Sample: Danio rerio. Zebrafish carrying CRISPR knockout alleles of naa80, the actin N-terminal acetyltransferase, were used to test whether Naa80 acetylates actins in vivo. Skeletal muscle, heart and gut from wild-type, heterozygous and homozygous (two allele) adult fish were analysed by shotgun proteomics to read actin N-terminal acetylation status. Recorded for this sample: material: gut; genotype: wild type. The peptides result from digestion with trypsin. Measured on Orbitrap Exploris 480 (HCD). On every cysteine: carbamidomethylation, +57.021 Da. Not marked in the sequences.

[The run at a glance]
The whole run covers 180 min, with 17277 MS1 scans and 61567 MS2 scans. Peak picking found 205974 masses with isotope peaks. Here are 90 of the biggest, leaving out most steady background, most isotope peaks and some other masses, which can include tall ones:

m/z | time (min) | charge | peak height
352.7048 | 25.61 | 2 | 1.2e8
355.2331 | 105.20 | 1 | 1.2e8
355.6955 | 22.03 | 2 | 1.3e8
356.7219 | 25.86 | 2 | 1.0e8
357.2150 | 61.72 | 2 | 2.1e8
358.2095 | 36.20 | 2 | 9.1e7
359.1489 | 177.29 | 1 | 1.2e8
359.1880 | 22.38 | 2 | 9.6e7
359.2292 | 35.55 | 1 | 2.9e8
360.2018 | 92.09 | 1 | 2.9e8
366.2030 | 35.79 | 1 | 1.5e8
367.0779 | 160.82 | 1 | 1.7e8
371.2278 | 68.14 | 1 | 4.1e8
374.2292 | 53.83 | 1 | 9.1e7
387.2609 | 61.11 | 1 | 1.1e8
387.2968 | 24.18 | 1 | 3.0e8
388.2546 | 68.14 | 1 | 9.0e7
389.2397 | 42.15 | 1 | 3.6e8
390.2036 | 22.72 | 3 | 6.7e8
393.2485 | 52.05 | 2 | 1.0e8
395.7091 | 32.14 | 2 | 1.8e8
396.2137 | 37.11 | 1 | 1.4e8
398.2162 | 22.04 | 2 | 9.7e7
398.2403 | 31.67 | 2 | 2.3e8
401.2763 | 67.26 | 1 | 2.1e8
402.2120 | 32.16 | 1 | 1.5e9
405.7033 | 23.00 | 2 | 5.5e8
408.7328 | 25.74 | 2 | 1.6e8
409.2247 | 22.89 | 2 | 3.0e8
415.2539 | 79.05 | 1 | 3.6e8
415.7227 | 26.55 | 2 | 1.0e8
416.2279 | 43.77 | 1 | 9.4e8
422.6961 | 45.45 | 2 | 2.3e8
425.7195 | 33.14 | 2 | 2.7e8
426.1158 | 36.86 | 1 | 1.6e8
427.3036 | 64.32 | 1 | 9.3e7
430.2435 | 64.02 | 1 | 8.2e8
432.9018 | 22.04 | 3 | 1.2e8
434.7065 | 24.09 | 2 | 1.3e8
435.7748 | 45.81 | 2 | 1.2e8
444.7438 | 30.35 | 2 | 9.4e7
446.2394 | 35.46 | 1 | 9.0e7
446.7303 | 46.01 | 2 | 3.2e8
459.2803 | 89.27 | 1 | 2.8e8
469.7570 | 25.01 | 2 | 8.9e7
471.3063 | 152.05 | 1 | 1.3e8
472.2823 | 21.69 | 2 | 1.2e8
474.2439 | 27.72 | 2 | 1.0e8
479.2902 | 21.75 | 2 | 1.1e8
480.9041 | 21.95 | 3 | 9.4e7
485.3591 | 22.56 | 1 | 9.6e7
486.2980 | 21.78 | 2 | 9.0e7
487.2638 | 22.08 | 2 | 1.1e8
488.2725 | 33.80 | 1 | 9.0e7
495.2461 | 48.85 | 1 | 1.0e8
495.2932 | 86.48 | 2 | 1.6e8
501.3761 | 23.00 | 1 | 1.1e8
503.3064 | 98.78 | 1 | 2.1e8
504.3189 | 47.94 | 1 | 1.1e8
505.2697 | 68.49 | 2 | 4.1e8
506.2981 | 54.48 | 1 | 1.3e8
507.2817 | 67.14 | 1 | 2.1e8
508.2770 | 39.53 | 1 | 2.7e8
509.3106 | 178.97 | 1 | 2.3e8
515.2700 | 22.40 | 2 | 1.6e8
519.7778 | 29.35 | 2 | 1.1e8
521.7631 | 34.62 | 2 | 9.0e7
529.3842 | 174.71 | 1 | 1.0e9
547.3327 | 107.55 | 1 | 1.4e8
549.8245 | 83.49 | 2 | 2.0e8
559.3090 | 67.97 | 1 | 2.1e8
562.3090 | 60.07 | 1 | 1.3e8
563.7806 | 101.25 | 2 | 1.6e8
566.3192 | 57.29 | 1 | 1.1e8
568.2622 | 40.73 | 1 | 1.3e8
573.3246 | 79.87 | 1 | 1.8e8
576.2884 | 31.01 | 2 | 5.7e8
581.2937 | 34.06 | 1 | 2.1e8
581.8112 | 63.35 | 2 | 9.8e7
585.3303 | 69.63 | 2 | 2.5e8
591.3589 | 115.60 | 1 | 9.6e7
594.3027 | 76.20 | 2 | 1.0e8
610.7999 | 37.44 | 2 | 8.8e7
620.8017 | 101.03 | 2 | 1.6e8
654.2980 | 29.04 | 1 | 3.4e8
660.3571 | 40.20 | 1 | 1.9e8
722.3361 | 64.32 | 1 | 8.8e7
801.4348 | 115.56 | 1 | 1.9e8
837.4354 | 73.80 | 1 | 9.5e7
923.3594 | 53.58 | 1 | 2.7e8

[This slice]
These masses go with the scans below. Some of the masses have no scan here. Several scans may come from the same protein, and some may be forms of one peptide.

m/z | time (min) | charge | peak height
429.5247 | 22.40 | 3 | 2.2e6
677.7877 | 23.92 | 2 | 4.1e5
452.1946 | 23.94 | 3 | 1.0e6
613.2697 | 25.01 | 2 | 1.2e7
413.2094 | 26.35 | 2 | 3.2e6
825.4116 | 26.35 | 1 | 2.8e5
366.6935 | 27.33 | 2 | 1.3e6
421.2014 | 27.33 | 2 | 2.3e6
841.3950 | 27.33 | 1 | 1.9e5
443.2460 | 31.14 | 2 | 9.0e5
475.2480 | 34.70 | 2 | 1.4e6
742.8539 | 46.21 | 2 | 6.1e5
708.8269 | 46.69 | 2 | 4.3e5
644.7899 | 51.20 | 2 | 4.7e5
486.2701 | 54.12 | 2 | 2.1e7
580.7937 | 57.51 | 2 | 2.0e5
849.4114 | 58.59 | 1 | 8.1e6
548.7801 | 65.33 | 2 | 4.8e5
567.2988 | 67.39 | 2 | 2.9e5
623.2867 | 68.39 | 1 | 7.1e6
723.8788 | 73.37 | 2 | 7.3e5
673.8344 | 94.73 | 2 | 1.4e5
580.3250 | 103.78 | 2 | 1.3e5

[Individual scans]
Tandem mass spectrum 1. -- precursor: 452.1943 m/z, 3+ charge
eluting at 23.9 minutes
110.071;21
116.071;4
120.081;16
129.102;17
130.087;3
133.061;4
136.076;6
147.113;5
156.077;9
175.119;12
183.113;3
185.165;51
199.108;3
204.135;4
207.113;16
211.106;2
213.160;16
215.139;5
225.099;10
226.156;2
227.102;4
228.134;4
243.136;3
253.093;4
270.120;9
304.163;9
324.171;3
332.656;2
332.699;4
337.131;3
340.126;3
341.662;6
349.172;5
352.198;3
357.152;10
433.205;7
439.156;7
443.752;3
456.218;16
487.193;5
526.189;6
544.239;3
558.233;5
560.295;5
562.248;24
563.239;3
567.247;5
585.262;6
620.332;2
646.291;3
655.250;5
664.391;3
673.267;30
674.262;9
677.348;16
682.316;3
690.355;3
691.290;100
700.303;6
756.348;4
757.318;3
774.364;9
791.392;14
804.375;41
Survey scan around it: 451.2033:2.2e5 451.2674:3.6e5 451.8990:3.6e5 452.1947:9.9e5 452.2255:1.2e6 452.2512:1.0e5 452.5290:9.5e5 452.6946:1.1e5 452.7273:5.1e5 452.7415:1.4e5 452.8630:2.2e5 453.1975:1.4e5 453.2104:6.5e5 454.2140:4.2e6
Proposed peptide: FSHDADPEVSHN
Estimated probability: 0.99
Other candidates: none close
Assignments: y1 +N at 133.061 | y2 +H at 270.120 | y3 +S at 357.152 | y4 +V at 456.218 | y5 +E at 585.262 | y6 +P at 682.316 | y6++ at 341.662 | b4 at 487.193 | b5 +A at 558.233 | b6++ +D at 337.131 | y2-NH3 at 253.093 | y3-NH3 at 340.126 | y5-H2O at 567.247 | y6-H2O++ at 332.656 | b6-H2O at 655.250 | a2 at 207.113 | HDAD internal at 439.156 | H immonium at 110.071 | F immonium at 120.081

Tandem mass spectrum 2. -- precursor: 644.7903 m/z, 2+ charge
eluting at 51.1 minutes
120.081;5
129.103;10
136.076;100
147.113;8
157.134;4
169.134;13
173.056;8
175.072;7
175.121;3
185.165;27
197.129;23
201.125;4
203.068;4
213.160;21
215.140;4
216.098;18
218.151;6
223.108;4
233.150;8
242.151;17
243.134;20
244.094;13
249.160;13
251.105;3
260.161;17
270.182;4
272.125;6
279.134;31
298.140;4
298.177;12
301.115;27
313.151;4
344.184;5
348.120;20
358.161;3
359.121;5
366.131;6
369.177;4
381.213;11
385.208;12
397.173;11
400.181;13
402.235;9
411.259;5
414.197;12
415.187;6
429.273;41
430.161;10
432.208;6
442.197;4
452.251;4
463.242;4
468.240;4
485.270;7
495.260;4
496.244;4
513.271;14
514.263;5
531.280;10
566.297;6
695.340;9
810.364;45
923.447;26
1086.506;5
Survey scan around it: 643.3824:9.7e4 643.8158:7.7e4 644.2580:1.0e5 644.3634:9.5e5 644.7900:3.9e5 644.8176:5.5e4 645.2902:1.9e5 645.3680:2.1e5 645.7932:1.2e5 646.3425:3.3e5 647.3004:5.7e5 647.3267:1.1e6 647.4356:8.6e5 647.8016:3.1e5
Proposed peptide: DSYIDENAYAK
Estimated probability: 0.99
Other candidates: none close
Assignments: y1 +K at 147.113 | y2 +A at 218.151 | y3 +Y at 381.213 | y4 +A at 452.251 | y5 +N at 566.297 | y6 +E at 695.340 | y7 +D at 810.364 | y8 +I at 923.447 | y9 +Y at 1086.506 | b2 +DS at 203.068 | b3 +Y at 366.131 | y1-H2O at 129.103 | y2-NH3 at 201.125 | y7-NH3++ at 397.173 | b3-H2O at 348.120 | a2 at 175.072 | IDE internal at 358.161 | DEN internal at 359.121 | Y immonium at 136.076

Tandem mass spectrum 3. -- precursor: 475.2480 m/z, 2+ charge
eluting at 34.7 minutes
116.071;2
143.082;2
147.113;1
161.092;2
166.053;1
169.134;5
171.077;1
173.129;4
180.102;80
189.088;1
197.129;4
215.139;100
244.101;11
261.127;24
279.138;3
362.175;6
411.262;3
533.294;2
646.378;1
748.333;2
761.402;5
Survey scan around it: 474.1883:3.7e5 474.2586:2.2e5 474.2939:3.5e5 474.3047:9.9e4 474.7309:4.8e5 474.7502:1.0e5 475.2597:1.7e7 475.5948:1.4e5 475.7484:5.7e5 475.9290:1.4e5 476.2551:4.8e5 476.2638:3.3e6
Proposed peptide: STDIDSAIK
Estimated probability: 0.90
Other candidates: none close
Assignments: y1 +K at 147.113 | y5 at 533.294 | y6 +I at 646.378 | y7 +D at 761.402 | b2 +ST at 189.088 | b2-H2O at 171.077 | a2 at 161.092

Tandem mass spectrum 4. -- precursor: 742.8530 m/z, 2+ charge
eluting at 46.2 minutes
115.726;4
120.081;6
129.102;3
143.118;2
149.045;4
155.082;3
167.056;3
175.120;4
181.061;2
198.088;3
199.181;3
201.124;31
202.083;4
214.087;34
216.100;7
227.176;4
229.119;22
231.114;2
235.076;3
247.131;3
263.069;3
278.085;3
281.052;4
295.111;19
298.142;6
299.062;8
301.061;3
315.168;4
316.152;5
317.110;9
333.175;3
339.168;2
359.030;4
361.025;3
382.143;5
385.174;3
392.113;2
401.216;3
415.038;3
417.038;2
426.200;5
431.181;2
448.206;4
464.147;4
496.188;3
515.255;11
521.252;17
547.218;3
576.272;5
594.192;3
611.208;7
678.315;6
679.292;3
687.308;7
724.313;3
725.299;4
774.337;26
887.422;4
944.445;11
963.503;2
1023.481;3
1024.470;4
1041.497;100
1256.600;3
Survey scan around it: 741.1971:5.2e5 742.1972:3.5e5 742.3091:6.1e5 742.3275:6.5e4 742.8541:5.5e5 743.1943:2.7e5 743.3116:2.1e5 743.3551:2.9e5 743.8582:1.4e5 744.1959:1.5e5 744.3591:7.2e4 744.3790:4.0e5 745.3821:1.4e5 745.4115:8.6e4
Proposed peptide: DLSQPGISGDNPER
Estimated probability: 0.99
Other candidates: none close
Assignments: y1 +R at 175.120 | y3 +PE at 401.216 | y4 +N at 515.255 | y6 +GD at 687.308 | y7 +S at 774.337 | y8 +I at 887.422 | y9 +G at 944.445 | y10 +P at 1041.497 | y10++ at 521.252 | y12 +SQ at 1256.600 | b2 +DL at 229.119 | b3 +S at 316.152 | y10-H2O at 1023.481 | y10-NH3 at 1024.470 | y11-H2O++ at 576.272 | b3-H2O at 298.142 | b4-H2O at 426.200 | a2 at 201.124 | PG internal at 155.082 | SQ-H2O internal at 198.088 | SQ internal at 216.100 | GISG internal at 315.168

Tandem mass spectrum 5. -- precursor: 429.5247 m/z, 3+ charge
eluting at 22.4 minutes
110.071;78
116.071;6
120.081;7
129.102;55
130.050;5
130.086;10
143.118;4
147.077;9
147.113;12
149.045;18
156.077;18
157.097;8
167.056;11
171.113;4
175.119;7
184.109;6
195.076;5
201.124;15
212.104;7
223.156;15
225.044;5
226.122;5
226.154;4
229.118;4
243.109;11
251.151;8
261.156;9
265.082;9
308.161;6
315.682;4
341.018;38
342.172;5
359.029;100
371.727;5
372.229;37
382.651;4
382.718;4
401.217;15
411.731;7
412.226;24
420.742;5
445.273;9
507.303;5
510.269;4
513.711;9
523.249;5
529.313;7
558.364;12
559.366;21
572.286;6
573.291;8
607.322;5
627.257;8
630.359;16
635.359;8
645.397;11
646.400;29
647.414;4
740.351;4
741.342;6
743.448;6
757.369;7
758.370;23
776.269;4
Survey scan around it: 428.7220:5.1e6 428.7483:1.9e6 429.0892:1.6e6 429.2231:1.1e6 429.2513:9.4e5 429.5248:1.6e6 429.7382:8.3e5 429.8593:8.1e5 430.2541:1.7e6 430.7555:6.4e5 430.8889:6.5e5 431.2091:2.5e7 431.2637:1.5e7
Proposed peptide: HICSEHFDNK
Estimated probability: 0.55
Other candidates: none close
Assignments: y1 +K at 147.113 | y2 +N at 261.156 | y4 +FD at 523.249 | b2 +HI at 251.151 | b5 +CSE at 627.257 | b8++ +HFD at 513.711 | y1-H2O at 129.102 | y1-NH3 at 130.086 | a2 at 223.156 | H immonium at 110.071 | F immonium at 120.081

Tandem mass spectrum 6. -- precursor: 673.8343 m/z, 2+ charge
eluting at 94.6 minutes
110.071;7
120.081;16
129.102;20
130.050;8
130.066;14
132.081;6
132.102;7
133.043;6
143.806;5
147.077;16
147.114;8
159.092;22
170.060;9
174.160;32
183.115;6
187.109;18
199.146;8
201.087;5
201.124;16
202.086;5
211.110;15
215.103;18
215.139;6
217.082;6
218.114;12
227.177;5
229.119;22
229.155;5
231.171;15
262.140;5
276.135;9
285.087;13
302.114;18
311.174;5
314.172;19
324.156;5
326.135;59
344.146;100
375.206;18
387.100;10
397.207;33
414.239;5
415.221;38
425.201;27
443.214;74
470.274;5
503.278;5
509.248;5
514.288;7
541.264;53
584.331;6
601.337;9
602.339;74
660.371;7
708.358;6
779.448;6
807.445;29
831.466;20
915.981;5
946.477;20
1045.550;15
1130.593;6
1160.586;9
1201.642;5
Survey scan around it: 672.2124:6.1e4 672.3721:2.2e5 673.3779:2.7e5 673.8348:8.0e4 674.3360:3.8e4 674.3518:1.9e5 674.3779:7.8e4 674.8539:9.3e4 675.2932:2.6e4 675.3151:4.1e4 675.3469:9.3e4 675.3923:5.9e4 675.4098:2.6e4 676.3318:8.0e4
Proposed peptide: WDVDGGLTQIDK
Estimated probability: 0.90
Other candidates: none close
Assignments: y1 +K at 147.114 | y2 +D at 262.140 | y4 +QI at 503.278 | y8 at 831.466 | y9 +D at 946.477 | y10 +V at 1045.550 | y11 +D at 1160.586 | b2 +WD at 302.114 | y1-H2O at 129.102 | W immonium at 159.092

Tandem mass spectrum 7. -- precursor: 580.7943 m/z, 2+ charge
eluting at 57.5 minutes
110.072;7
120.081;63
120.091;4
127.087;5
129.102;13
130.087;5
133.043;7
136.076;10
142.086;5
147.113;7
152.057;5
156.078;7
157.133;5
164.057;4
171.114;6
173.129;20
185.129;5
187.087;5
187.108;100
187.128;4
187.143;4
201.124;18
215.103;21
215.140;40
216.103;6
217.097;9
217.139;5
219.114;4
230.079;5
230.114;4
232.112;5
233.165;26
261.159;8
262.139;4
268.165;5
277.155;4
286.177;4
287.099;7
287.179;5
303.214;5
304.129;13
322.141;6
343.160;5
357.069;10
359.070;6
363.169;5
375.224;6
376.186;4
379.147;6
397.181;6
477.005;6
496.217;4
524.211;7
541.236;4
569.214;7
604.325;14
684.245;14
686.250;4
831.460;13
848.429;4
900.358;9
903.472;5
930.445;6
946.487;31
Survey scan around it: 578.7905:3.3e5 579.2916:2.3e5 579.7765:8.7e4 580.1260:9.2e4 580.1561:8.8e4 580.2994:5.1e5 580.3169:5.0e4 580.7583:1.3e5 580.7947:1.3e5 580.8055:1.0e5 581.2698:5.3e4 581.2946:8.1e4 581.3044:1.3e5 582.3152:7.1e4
Relative to scan 6, the neutral mass is about 186.08 Da lighter. Recurring here: scan 6's y1, y2, y8 and y9.
Proposed peptide: DVDGGLTQIDK
Estimated probability: 0.99
Other candidates: none close
Assignments: y1 +K at 147.113 | y2 +D at 262.139 | y3 +I at 375.224 | y5 +TQ at 604.325 | y8 +GGL at 831.460 | y9 +D at 946.487 | b2 +DV at 215.103 | y1-H2O at 129.102 | y1-NH3 at 130.087 | a2 at 187.108 | DGG internal at 230.079 | DGGL internal at 343.160

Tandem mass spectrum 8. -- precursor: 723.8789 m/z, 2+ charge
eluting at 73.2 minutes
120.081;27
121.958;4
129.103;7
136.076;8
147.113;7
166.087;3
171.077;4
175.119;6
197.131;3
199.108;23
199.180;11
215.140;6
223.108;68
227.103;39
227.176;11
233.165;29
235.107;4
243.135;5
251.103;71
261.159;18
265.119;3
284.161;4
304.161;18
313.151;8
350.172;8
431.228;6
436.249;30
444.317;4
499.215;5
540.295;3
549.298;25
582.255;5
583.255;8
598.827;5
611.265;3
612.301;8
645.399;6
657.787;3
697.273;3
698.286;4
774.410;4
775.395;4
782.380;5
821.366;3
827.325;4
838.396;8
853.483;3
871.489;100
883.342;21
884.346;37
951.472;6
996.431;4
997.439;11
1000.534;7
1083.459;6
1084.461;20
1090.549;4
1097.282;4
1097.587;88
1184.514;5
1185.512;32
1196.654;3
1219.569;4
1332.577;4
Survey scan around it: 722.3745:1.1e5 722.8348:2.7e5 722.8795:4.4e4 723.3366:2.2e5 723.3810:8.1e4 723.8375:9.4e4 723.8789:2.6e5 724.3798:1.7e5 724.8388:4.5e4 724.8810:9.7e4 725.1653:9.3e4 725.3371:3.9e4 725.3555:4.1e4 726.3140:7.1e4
Proposed peptide: SYVPEPENSALLK
Estimated probability: 0.99
Other candidates: none close
Assignments: y1 +K at 147.113 | y4 +ALL at 444.317 | y6 +NS at 645.399 | y8 +PE at 871.489 | y8++ at 436.249 | y9 +E at 1000.534 | y10 +P at 1097.587 | y10++ at 549.298 | y11 +V at 1196.654 | y11++ at 598.827 | b2 +SY at 251.103 | b3 +V at 350.172 | y1-H2O at 129.103 | y8-H2O at 853.483 | y10-H2O++ at 540.295 | a2 at 223.108 | VP internal at 197.131 | PE-CO internal at 199.108 | LL-CO internal at 199.180 | PE internal at 227.103 | LL internal at 227.176 | PENSA internal at 499.215 | PENSAL internal at 612.301 | Y immonium at 136.076

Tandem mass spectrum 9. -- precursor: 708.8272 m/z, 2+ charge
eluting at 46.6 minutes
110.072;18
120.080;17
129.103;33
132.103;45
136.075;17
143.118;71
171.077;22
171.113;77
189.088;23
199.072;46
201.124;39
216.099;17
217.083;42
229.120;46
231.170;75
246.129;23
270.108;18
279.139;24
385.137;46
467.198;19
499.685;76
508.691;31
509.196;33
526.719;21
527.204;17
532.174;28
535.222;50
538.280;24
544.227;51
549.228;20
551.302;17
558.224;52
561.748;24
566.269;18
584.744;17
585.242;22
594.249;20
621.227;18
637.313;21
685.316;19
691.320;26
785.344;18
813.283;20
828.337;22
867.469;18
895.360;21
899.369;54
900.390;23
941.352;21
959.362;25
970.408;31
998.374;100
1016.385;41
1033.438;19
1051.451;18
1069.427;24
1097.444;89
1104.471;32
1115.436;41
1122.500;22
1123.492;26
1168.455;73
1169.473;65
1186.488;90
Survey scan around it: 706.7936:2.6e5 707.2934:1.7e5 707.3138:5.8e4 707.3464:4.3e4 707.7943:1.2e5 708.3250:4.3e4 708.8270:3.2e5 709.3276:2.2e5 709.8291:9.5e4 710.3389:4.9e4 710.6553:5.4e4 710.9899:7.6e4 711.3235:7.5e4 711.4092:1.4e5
Proposed peptide: ESADM[Oxidation]GSHQGVAVL
Estimated probability: 0.99
Other candidates: none close
Assignments: y1 +L at 132.103 | y2 +V at 231.170 | y9 at 867.469 | b2 +ES at 217.083 | b9 at 959.362 | b10 +G at 1016.385 | b10++ at 508.691 | b11 +V at 1115.436 | b11++ at 558.224 | b12 +A at 1186.488 | b2-H2O at 199.072 | b3-H2O at 270.108 | b4-H2O at 385.137 | b5-H2O at 532.174 | b8-H2O at 813.283 | b9-CH4SO at 895.360 | b9-H2O at 941.352 | b10-H2O at 998.374 | b10-H2O++ at 499.685 | b11-CH4SO at 1051.451 | b11-H2O at 1097.444 | b11-H2O++ at 549.228 | b12-H2O at 1168.455 | b12-NH3 at 1169.473 | b12-H2O++ at 584.744 | b12-NH3++ at 585.242 | a2 at 189.088 | VA-CO internal at 143.118 | VA internal at 171.113 | H immonium at 110.072 | b10++ M+1 at 509.196

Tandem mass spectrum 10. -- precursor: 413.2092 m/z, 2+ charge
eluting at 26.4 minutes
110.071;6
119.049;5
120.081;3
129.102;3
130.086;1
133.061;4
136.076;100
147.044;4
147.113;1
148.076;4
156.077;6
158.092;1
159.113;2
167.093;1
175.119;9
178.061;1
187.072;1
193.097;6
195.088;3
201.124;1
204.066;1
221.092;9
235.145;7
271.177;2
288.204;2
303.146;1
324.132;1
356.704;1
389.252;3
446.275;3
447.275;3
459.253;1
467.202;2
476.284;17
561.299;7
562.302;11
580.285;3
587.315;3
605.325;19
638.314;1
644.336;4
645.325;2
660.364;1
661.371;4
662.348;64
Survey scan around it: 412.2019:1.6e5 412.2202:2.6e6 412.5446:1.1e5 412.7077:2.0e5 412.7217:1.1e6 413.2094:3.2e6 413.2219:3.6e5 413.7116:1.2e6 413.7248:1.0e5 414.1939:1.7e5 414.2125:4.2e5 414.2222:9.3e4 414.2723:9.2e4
Proposed peptide: YGESTLR
Estimated probability: 0.99
Other candidates: none close
Assignments: y1 +R at 175.119 | y2 +L at 288.204 | y3 +T at 389.252 | y4 +S at 476.284 | y5 +E at 605.325 | y6 +G at 662.348 | b2 +YG at 221.092 | y1-NH3 at 158.092 | y2-NH3 at 271.177 | y4-NH3 at 459.253 | y5-H2O at 587.315 | y6-H2O at 644.336 | y6-NH3 at 645.325 | a2 at 193.097 | GE internal at 187.072 | Y immonium at 136.076

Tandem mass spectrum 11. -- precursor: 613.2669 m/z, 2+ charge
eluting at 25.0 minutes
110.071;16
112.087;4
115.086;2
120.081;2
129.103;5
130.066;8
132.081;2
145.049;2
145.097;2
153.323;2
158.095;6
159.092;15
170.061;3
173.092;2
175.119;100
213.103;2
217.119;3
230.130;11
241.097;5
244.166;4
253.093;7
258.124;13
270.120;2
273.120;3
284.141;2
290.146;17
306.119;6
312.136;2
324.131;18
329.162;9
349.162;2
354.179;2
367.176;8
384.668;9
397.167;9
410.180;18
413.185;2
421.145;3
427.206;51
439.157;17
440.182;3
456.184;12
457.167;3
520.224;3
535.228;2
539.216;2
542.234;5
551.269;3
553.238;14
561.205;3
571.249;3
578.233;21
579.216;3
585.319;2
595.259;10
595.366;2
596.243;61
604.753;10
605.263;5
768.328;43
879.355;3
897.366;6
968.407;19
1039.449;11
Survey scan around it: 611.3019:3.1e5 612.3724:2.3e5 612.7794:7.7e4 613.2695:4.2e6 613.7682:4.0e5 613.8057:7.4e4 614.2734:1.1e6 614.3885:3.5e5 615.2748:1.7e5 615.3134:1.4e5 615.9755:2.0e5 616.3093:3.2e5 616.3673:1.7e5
Proposed peptide: WAAEPEHDDR
Estimated probability: 0.99
Other candidates: none close
Assignments: y1 +R at 175.119 | y2 +D at 290.146 | y4 +HD at 542.234 | y6 +PE at 768.328 | y6++ at 384.668 | y7 +E at 897.366 | y8 +A at 968.407 | y9 +A at 1039.449 | y9++ at 520.224 | b2 +WA at 258.124 | b3 +A at 329.162 | y1-NH3 at 158.095 | y2-NH3 at 273.120 | y7-H2O at 879.355 | y7-H2O++ at 440.182 | a2 at 230.130 | p-NH3++ at 604.753 | HD internal at 253.093 | H immonium at 110.071 | R-NH3 immonium at 112.087 | W immonium at 159.092

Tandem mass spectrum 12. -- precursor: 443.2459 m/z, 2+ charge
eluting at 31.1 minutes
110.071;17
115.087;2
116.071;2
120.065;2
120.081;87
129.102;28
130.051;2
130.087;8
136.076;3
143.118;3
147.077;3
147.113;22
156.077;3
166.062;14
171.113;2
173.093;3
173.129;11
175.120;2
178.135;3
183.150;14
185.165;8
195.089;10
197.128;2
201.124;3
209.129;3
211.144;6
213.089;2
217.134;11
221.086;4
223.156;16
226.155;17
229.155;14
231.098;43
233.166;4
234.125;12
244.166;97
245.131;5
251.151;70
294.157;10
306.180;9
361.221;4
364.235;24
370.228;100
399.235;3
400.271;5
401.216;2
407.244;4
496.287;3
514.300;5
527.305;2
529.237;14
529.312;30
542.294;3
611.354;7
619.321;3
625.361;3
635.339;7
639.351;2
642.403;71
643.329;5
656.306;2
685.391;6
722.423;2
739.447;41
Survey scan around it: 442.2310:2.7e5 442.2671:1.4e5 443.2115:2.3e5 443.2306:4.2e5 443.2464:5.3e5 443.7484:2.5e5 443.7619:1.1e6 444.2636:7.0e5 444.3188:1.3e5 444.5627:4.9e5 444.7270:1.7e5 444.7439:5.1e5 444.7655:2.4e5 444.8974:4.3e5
Proposed peptide: LHIYDPK
Estimated probability: 0.95
Other candidates: none close
Assignments: y1 +K at 147.113 | y2 +P at 244.166 | y5 +IYD at 635.339 | b2 +LH at 251.151 | b3 +I at 364.235 | y1-H2O at 129.102 | y1-NH3 at 130.087 | y2-H2O at 226.155 | a2 at 223.156 | H immonium at 110.071 | Y immonium at 136.076

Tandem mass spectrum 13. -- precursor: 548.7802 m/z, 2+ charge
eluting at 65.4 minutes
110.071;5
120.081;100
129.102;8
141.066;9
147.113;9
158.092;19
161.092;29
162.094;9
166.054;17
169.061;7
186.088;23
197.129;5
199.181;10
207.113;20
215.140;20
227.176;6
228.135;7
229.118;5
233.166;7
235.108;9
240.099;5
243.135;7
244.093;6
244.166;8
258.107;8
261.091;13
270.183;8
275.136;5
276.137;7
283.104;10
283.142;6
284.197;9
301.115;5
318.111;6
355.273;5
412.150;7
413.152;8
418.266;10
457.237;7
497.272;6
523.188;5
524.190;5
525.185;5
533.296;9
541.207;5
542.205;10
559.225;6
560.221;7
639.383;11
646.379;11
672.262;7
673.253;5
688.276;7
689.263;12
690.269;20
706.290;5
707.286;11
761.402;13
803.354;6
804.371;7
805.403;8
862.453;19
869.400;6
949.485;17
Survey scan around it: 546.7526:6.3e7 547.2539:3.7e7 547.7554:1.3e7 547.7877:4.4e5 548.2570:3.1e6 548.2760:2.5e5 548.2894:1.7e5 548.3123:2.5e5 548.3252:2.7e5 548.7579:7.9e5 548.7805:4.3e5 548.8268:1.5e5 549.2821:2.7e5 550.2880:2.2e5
Against scan 3, this peptide measures about 147.06 Da heavier. Shared peaks include that scan's y1, y5, y6 and y7.
Proposed peptide: FSTDIDSAIK
Estimated probability: 0.99
Other candidates: none close
Assignments: y1 +K at 147.113 | y4 +SAI at 418.266 | y5 +D at 533.296 | y6 +I at 646.379 | y7 +D at 761.402 | y8 +T at 862.453 | y9 +S at 949.485 | b2 +FS at 235.108 | y1-H2O at 129.102 | a2 at 207.113 | F immonium at 120.081

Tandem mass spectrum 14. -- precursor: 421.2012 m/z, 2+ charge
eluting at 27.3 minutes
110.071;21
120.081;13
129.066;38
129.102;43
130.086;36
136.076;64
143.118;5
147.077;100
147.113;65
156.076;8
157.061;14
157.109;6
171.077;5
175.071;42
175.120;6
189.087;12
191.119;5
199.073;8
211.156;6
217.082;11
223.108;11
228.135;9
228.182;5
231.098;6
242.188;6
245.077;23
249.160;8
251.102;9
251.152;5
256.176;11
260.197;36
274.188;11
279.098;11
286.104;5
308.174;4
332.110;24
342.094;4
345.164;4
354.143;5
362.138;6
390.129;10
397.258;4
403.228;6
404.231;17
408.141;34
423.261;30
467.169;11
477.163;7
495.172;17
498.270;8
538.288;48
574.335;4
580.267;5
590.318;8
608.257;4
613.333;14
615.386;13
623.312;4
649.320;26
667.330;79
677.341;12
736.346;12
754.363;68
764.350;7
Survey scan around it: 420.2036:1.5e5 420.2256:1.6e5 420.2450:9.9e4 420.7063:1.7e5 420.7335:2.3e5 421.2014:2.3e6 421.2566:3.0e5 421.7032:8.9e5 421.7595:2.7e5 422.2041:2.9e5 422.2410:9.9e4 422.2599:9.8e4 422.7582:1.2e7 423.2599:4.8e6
Proposed peptide: SSEDYIK
Estimated probability: 0.99
Other candidates: none close
Assignments: y1 +K at 147.113 | y2 +I at 260.197 | y3 +Y at 423.261 | y4 +D at 538.288 | y5 +E at 667.330 | y6 +S at 754.363 | b2 +SS at 175.071 | y1-H2O at 129.102 | y1-NH3 at 130.086 | y2-H2O at 242.188 | y5-H2O at 649.320 | y6-H2O at 736.346 | b2-H2O at 157.061 | b3-H2O at 286.104 | a2 at 147.077 | SE-CO internal at 189.087 | SE-H2O internal at 199.073 | SE internal at 217.082 | ED internal at 245.077 | DY-CO internal at 251.102 | DY internal at 279.098 | SED internal at 332.110 | EDY-H2O internal at 390.129 | EDY internal at 408.141 | SEDY internal at 495.172 | Y immonium at 136.076

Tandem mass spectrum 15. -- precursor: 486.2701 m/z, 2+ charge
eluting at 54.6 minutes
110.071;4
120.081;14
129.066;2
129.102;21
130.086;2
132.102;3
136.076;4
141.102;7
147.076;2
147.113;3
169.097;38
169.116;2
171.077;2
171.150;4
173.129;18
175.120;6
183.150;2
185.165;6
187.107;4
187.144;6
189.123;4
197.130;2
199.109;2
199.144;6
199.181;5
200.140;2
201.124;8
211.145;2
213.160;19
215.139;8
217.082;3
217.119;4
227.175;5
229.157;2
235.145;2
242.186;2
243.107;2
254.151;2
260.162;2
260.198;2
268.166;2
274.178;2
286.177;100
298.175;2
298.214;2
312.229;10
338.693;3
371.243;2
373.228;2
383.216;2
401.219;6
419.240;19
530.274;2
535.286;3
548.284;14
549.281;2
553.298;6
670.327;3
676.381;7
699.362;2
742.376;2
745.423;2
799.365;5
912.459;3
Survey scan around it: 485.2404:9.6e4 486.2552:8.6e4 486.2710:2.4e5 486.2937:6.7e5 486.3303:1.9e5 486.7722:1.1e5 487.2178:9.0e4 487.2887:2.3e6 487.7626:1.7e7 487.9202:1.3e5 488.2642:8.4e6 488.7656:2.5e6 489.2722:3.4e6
Proposed peptide: QVVPEPFR
Estimated probability: 0.25
Other candidates: none close
Assignments: y1 +R at 175.120 | y3 +PF at 419.240 | y4 +E at 548.284 | b5 at 553.298 | y4-H2O at 530.274 | b5-H2O at 535.286 | a2 at 200.140 | F immonium at 120.081

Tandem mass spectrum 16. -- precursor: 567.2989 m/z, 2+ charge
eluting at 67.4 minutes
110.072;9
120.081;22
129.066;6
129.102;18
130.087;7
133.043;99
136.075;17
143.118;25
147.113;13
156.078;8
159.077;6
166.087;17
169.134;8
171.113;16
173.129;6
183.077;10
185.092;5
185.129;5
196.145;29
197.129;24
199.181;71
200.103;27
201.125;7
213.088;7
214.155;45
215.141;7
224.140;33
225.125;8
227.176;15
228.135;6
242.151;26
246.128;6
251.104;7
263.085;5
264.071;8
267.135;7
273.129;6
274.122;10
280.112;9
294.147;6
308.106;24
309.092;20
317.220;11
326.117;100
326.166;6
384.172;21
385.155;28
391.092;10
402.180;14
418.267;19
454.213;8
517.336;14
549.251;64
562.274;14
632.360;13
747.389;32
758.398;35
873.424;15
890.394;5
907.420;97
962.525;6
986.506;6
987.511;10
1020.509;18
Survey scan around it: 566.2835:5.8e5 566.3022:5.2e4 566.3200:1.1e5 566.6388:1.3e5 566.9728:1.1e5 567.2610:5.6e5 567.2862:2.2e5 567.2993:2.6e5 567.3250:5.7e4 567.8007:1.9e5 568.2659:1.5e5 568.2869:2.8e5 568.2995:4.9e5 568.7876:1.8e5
Proposed peptide: LLCDDVTGLK
Estimated probability: 0.99
Other candidates: none close
Assignments: y1 +K at 147.113 | y3 +GL at 317.220 | y4 +T at 418.267 | y5 +V at 517.336 | y6 +D at 632.360 | y7 +D at 747.389 | y8 +C at 907.420 | y8++ at 454.213 | y9 +L at 1020.509 | b2 +LL at 227.176 | y1-H2O at 129.102 | y1-NH3 at 130.087 | y8-NH3 at 890.394 | a2 at 199.181 | CDD internal at 391.092 | C(cam) immonium at 133.043

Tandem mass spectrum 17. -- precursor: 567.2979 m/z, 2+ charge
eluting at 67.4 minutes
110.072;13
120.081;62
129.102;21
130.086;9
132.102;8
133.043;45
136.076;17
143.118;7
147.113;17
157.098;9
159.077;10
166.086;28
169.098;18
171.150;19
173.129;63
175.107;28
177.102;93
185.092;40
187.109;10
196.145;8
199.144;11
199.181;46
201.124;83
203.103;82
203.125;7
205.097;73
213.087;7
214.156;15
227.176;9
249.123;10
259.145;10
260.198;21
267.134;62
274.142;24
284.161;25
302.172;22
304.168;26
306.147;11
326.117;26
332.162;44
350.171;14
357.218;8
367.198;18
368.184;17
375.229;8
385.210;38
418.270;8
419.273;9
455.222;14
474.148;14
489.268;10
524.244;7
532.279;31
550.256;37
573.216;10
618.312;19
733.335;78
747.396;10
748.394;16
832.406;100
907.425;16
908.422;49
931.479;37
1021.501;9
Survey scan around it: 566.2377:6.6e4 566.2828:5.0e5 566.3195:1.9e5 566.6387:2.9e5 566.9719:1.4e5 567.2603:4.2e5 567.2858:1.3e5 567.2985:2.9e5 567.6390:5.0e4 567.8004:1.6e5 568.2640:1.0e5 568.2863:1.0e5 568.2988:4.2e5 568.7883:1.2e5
The same precursor as scan 16 and at about the same time. Shared peaks include scan 16's b2, y1, y4, y7 and y8.
Proposed peptide: LLCDDVTGLK
Estimated probability: 0.80
Other candidates: none close
Assignments: y1 +K at 147.113 | y2 +L at 260.198 | y4 +TG at 418.270 | y7 +DDV at 747.396 | y8 +C at 907.425 | b2 +LL at 227.176 | y1-H2O at 129.102 | y1-NH3 at 130.086 | a2 at 199.181 | C(cam) immonium at 133.043

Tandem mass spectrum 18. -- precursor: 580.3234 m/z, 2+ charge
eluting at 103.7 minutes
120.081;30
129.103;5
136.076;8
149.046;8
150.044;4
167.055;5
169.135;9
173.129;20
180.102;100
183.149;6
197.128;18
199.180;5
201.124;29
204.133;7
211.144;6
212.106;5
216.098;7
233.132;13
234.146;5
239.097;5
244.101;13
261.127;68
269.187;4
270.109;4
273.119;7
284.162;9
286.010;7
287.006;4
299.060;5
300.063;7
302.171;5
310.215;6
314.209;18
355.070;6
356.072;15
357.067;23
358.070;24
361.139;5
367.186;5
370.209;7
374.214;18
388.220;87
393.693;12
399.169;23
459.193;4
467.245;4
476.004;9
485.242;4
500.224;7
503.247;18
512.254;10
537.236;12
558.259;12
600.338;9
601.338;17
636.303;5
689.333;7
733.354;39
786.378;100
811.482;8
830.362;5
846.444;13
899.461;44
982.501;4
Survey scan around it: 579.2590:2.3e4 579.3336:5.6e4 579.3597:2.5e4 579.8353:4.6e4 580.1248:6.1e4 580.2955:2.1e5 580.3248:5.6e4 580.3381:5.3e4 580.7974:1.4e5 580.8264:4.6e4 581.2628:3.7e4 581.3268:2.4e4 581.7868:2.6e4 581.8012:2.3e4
Proposed peptide: SLLLPVMGDSK
Estimated probability: 0.99
Other candidates: none close
Assignments: y2 +SK at 234.146 | y5 +MGD at 537.236 | y6 +V at 636.303 | y7 +P at 733.354 | y7++ at 367.186 | y8 +L at 846.444 | b2 +SL at 201.124 | b3 +L at 314.209 | b8 at 811.482 | y1-H2O at 129.103 | a2 at 173.129

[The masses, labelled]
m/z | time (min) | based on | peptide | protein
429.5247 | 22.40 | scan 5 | HICSEHFDNK (uncertain) | psmd2, if the peptide is right
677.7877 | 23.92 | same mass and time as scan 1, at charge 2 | FSHDADPEVSHN | psmd2
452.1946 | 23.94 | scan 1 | FSHDADPEVSHN | psmd2
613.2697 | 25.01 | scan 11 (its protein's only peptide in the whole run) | WAAEPEHDDR | cyc1 (rests on one peptide)
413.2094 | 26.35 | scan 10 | YGESTLR | psmd2
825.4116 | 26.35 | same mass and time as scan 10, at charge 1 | YGESTLR | psmd2
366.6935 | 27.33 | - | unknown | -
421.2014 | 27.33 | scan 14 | SSEDYIK | psmd2
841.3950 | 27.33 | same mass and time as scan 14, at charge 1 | SSEDYIK | psmd2
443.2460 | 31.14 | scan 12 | LHIYDPK | ugdh
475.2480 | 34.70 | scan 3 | STDIDSAIK | ugdh
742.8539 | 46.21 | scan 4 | DLSQPGISGDNPER | ugdh
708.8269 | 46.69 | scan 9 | ESADM[Oxidation]GSHQGVAVL | psmd2
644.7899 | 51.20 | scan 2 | DSYIDENAYAK | psmd2
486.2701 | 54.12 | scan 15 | QVVPEPFR (only a guess) | psmd2, if the peptide is right
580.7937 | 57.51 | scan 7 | DVDGGLTQIDK | psmd2
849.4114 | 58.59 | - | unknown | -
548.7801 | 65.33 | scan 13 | FSTDIDSAIK | ugdh
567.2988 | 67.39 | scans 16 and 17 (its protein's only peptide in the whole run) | LLCDDVTGLK | rap1gap2a (rests on one peptide)
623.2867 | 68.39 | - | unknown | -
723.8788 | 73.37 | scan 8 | SYVPEPENSALLK | psmd2
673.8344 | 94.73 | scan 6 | WDVDGGLTQIDK | psmd2
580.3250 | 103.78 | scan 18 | SLLLPVMGDSK | psmd2

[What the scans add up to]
- Scans 1, 2, 6, 7, 8, 9, 10, 14 and 18: 9 peptides of 26S proteasome non-ATPase regulatory subunit 2 (psmd2, Q6PHK7). These scans cover residues 208-218, 228-240, 410-421, 425-431, 489-499, 631-644, 670-676 and 702-713 of its 897 residues. Scans 5 and 15 may belong here too.
- Scans 3, 4, 12 and 13: 4 peptides of UDP-glucose 6-dehydrogenase (ugdh, A8WGP7). These scans cover residues 71-80, 364-370 and 379-392 of its 493 residues.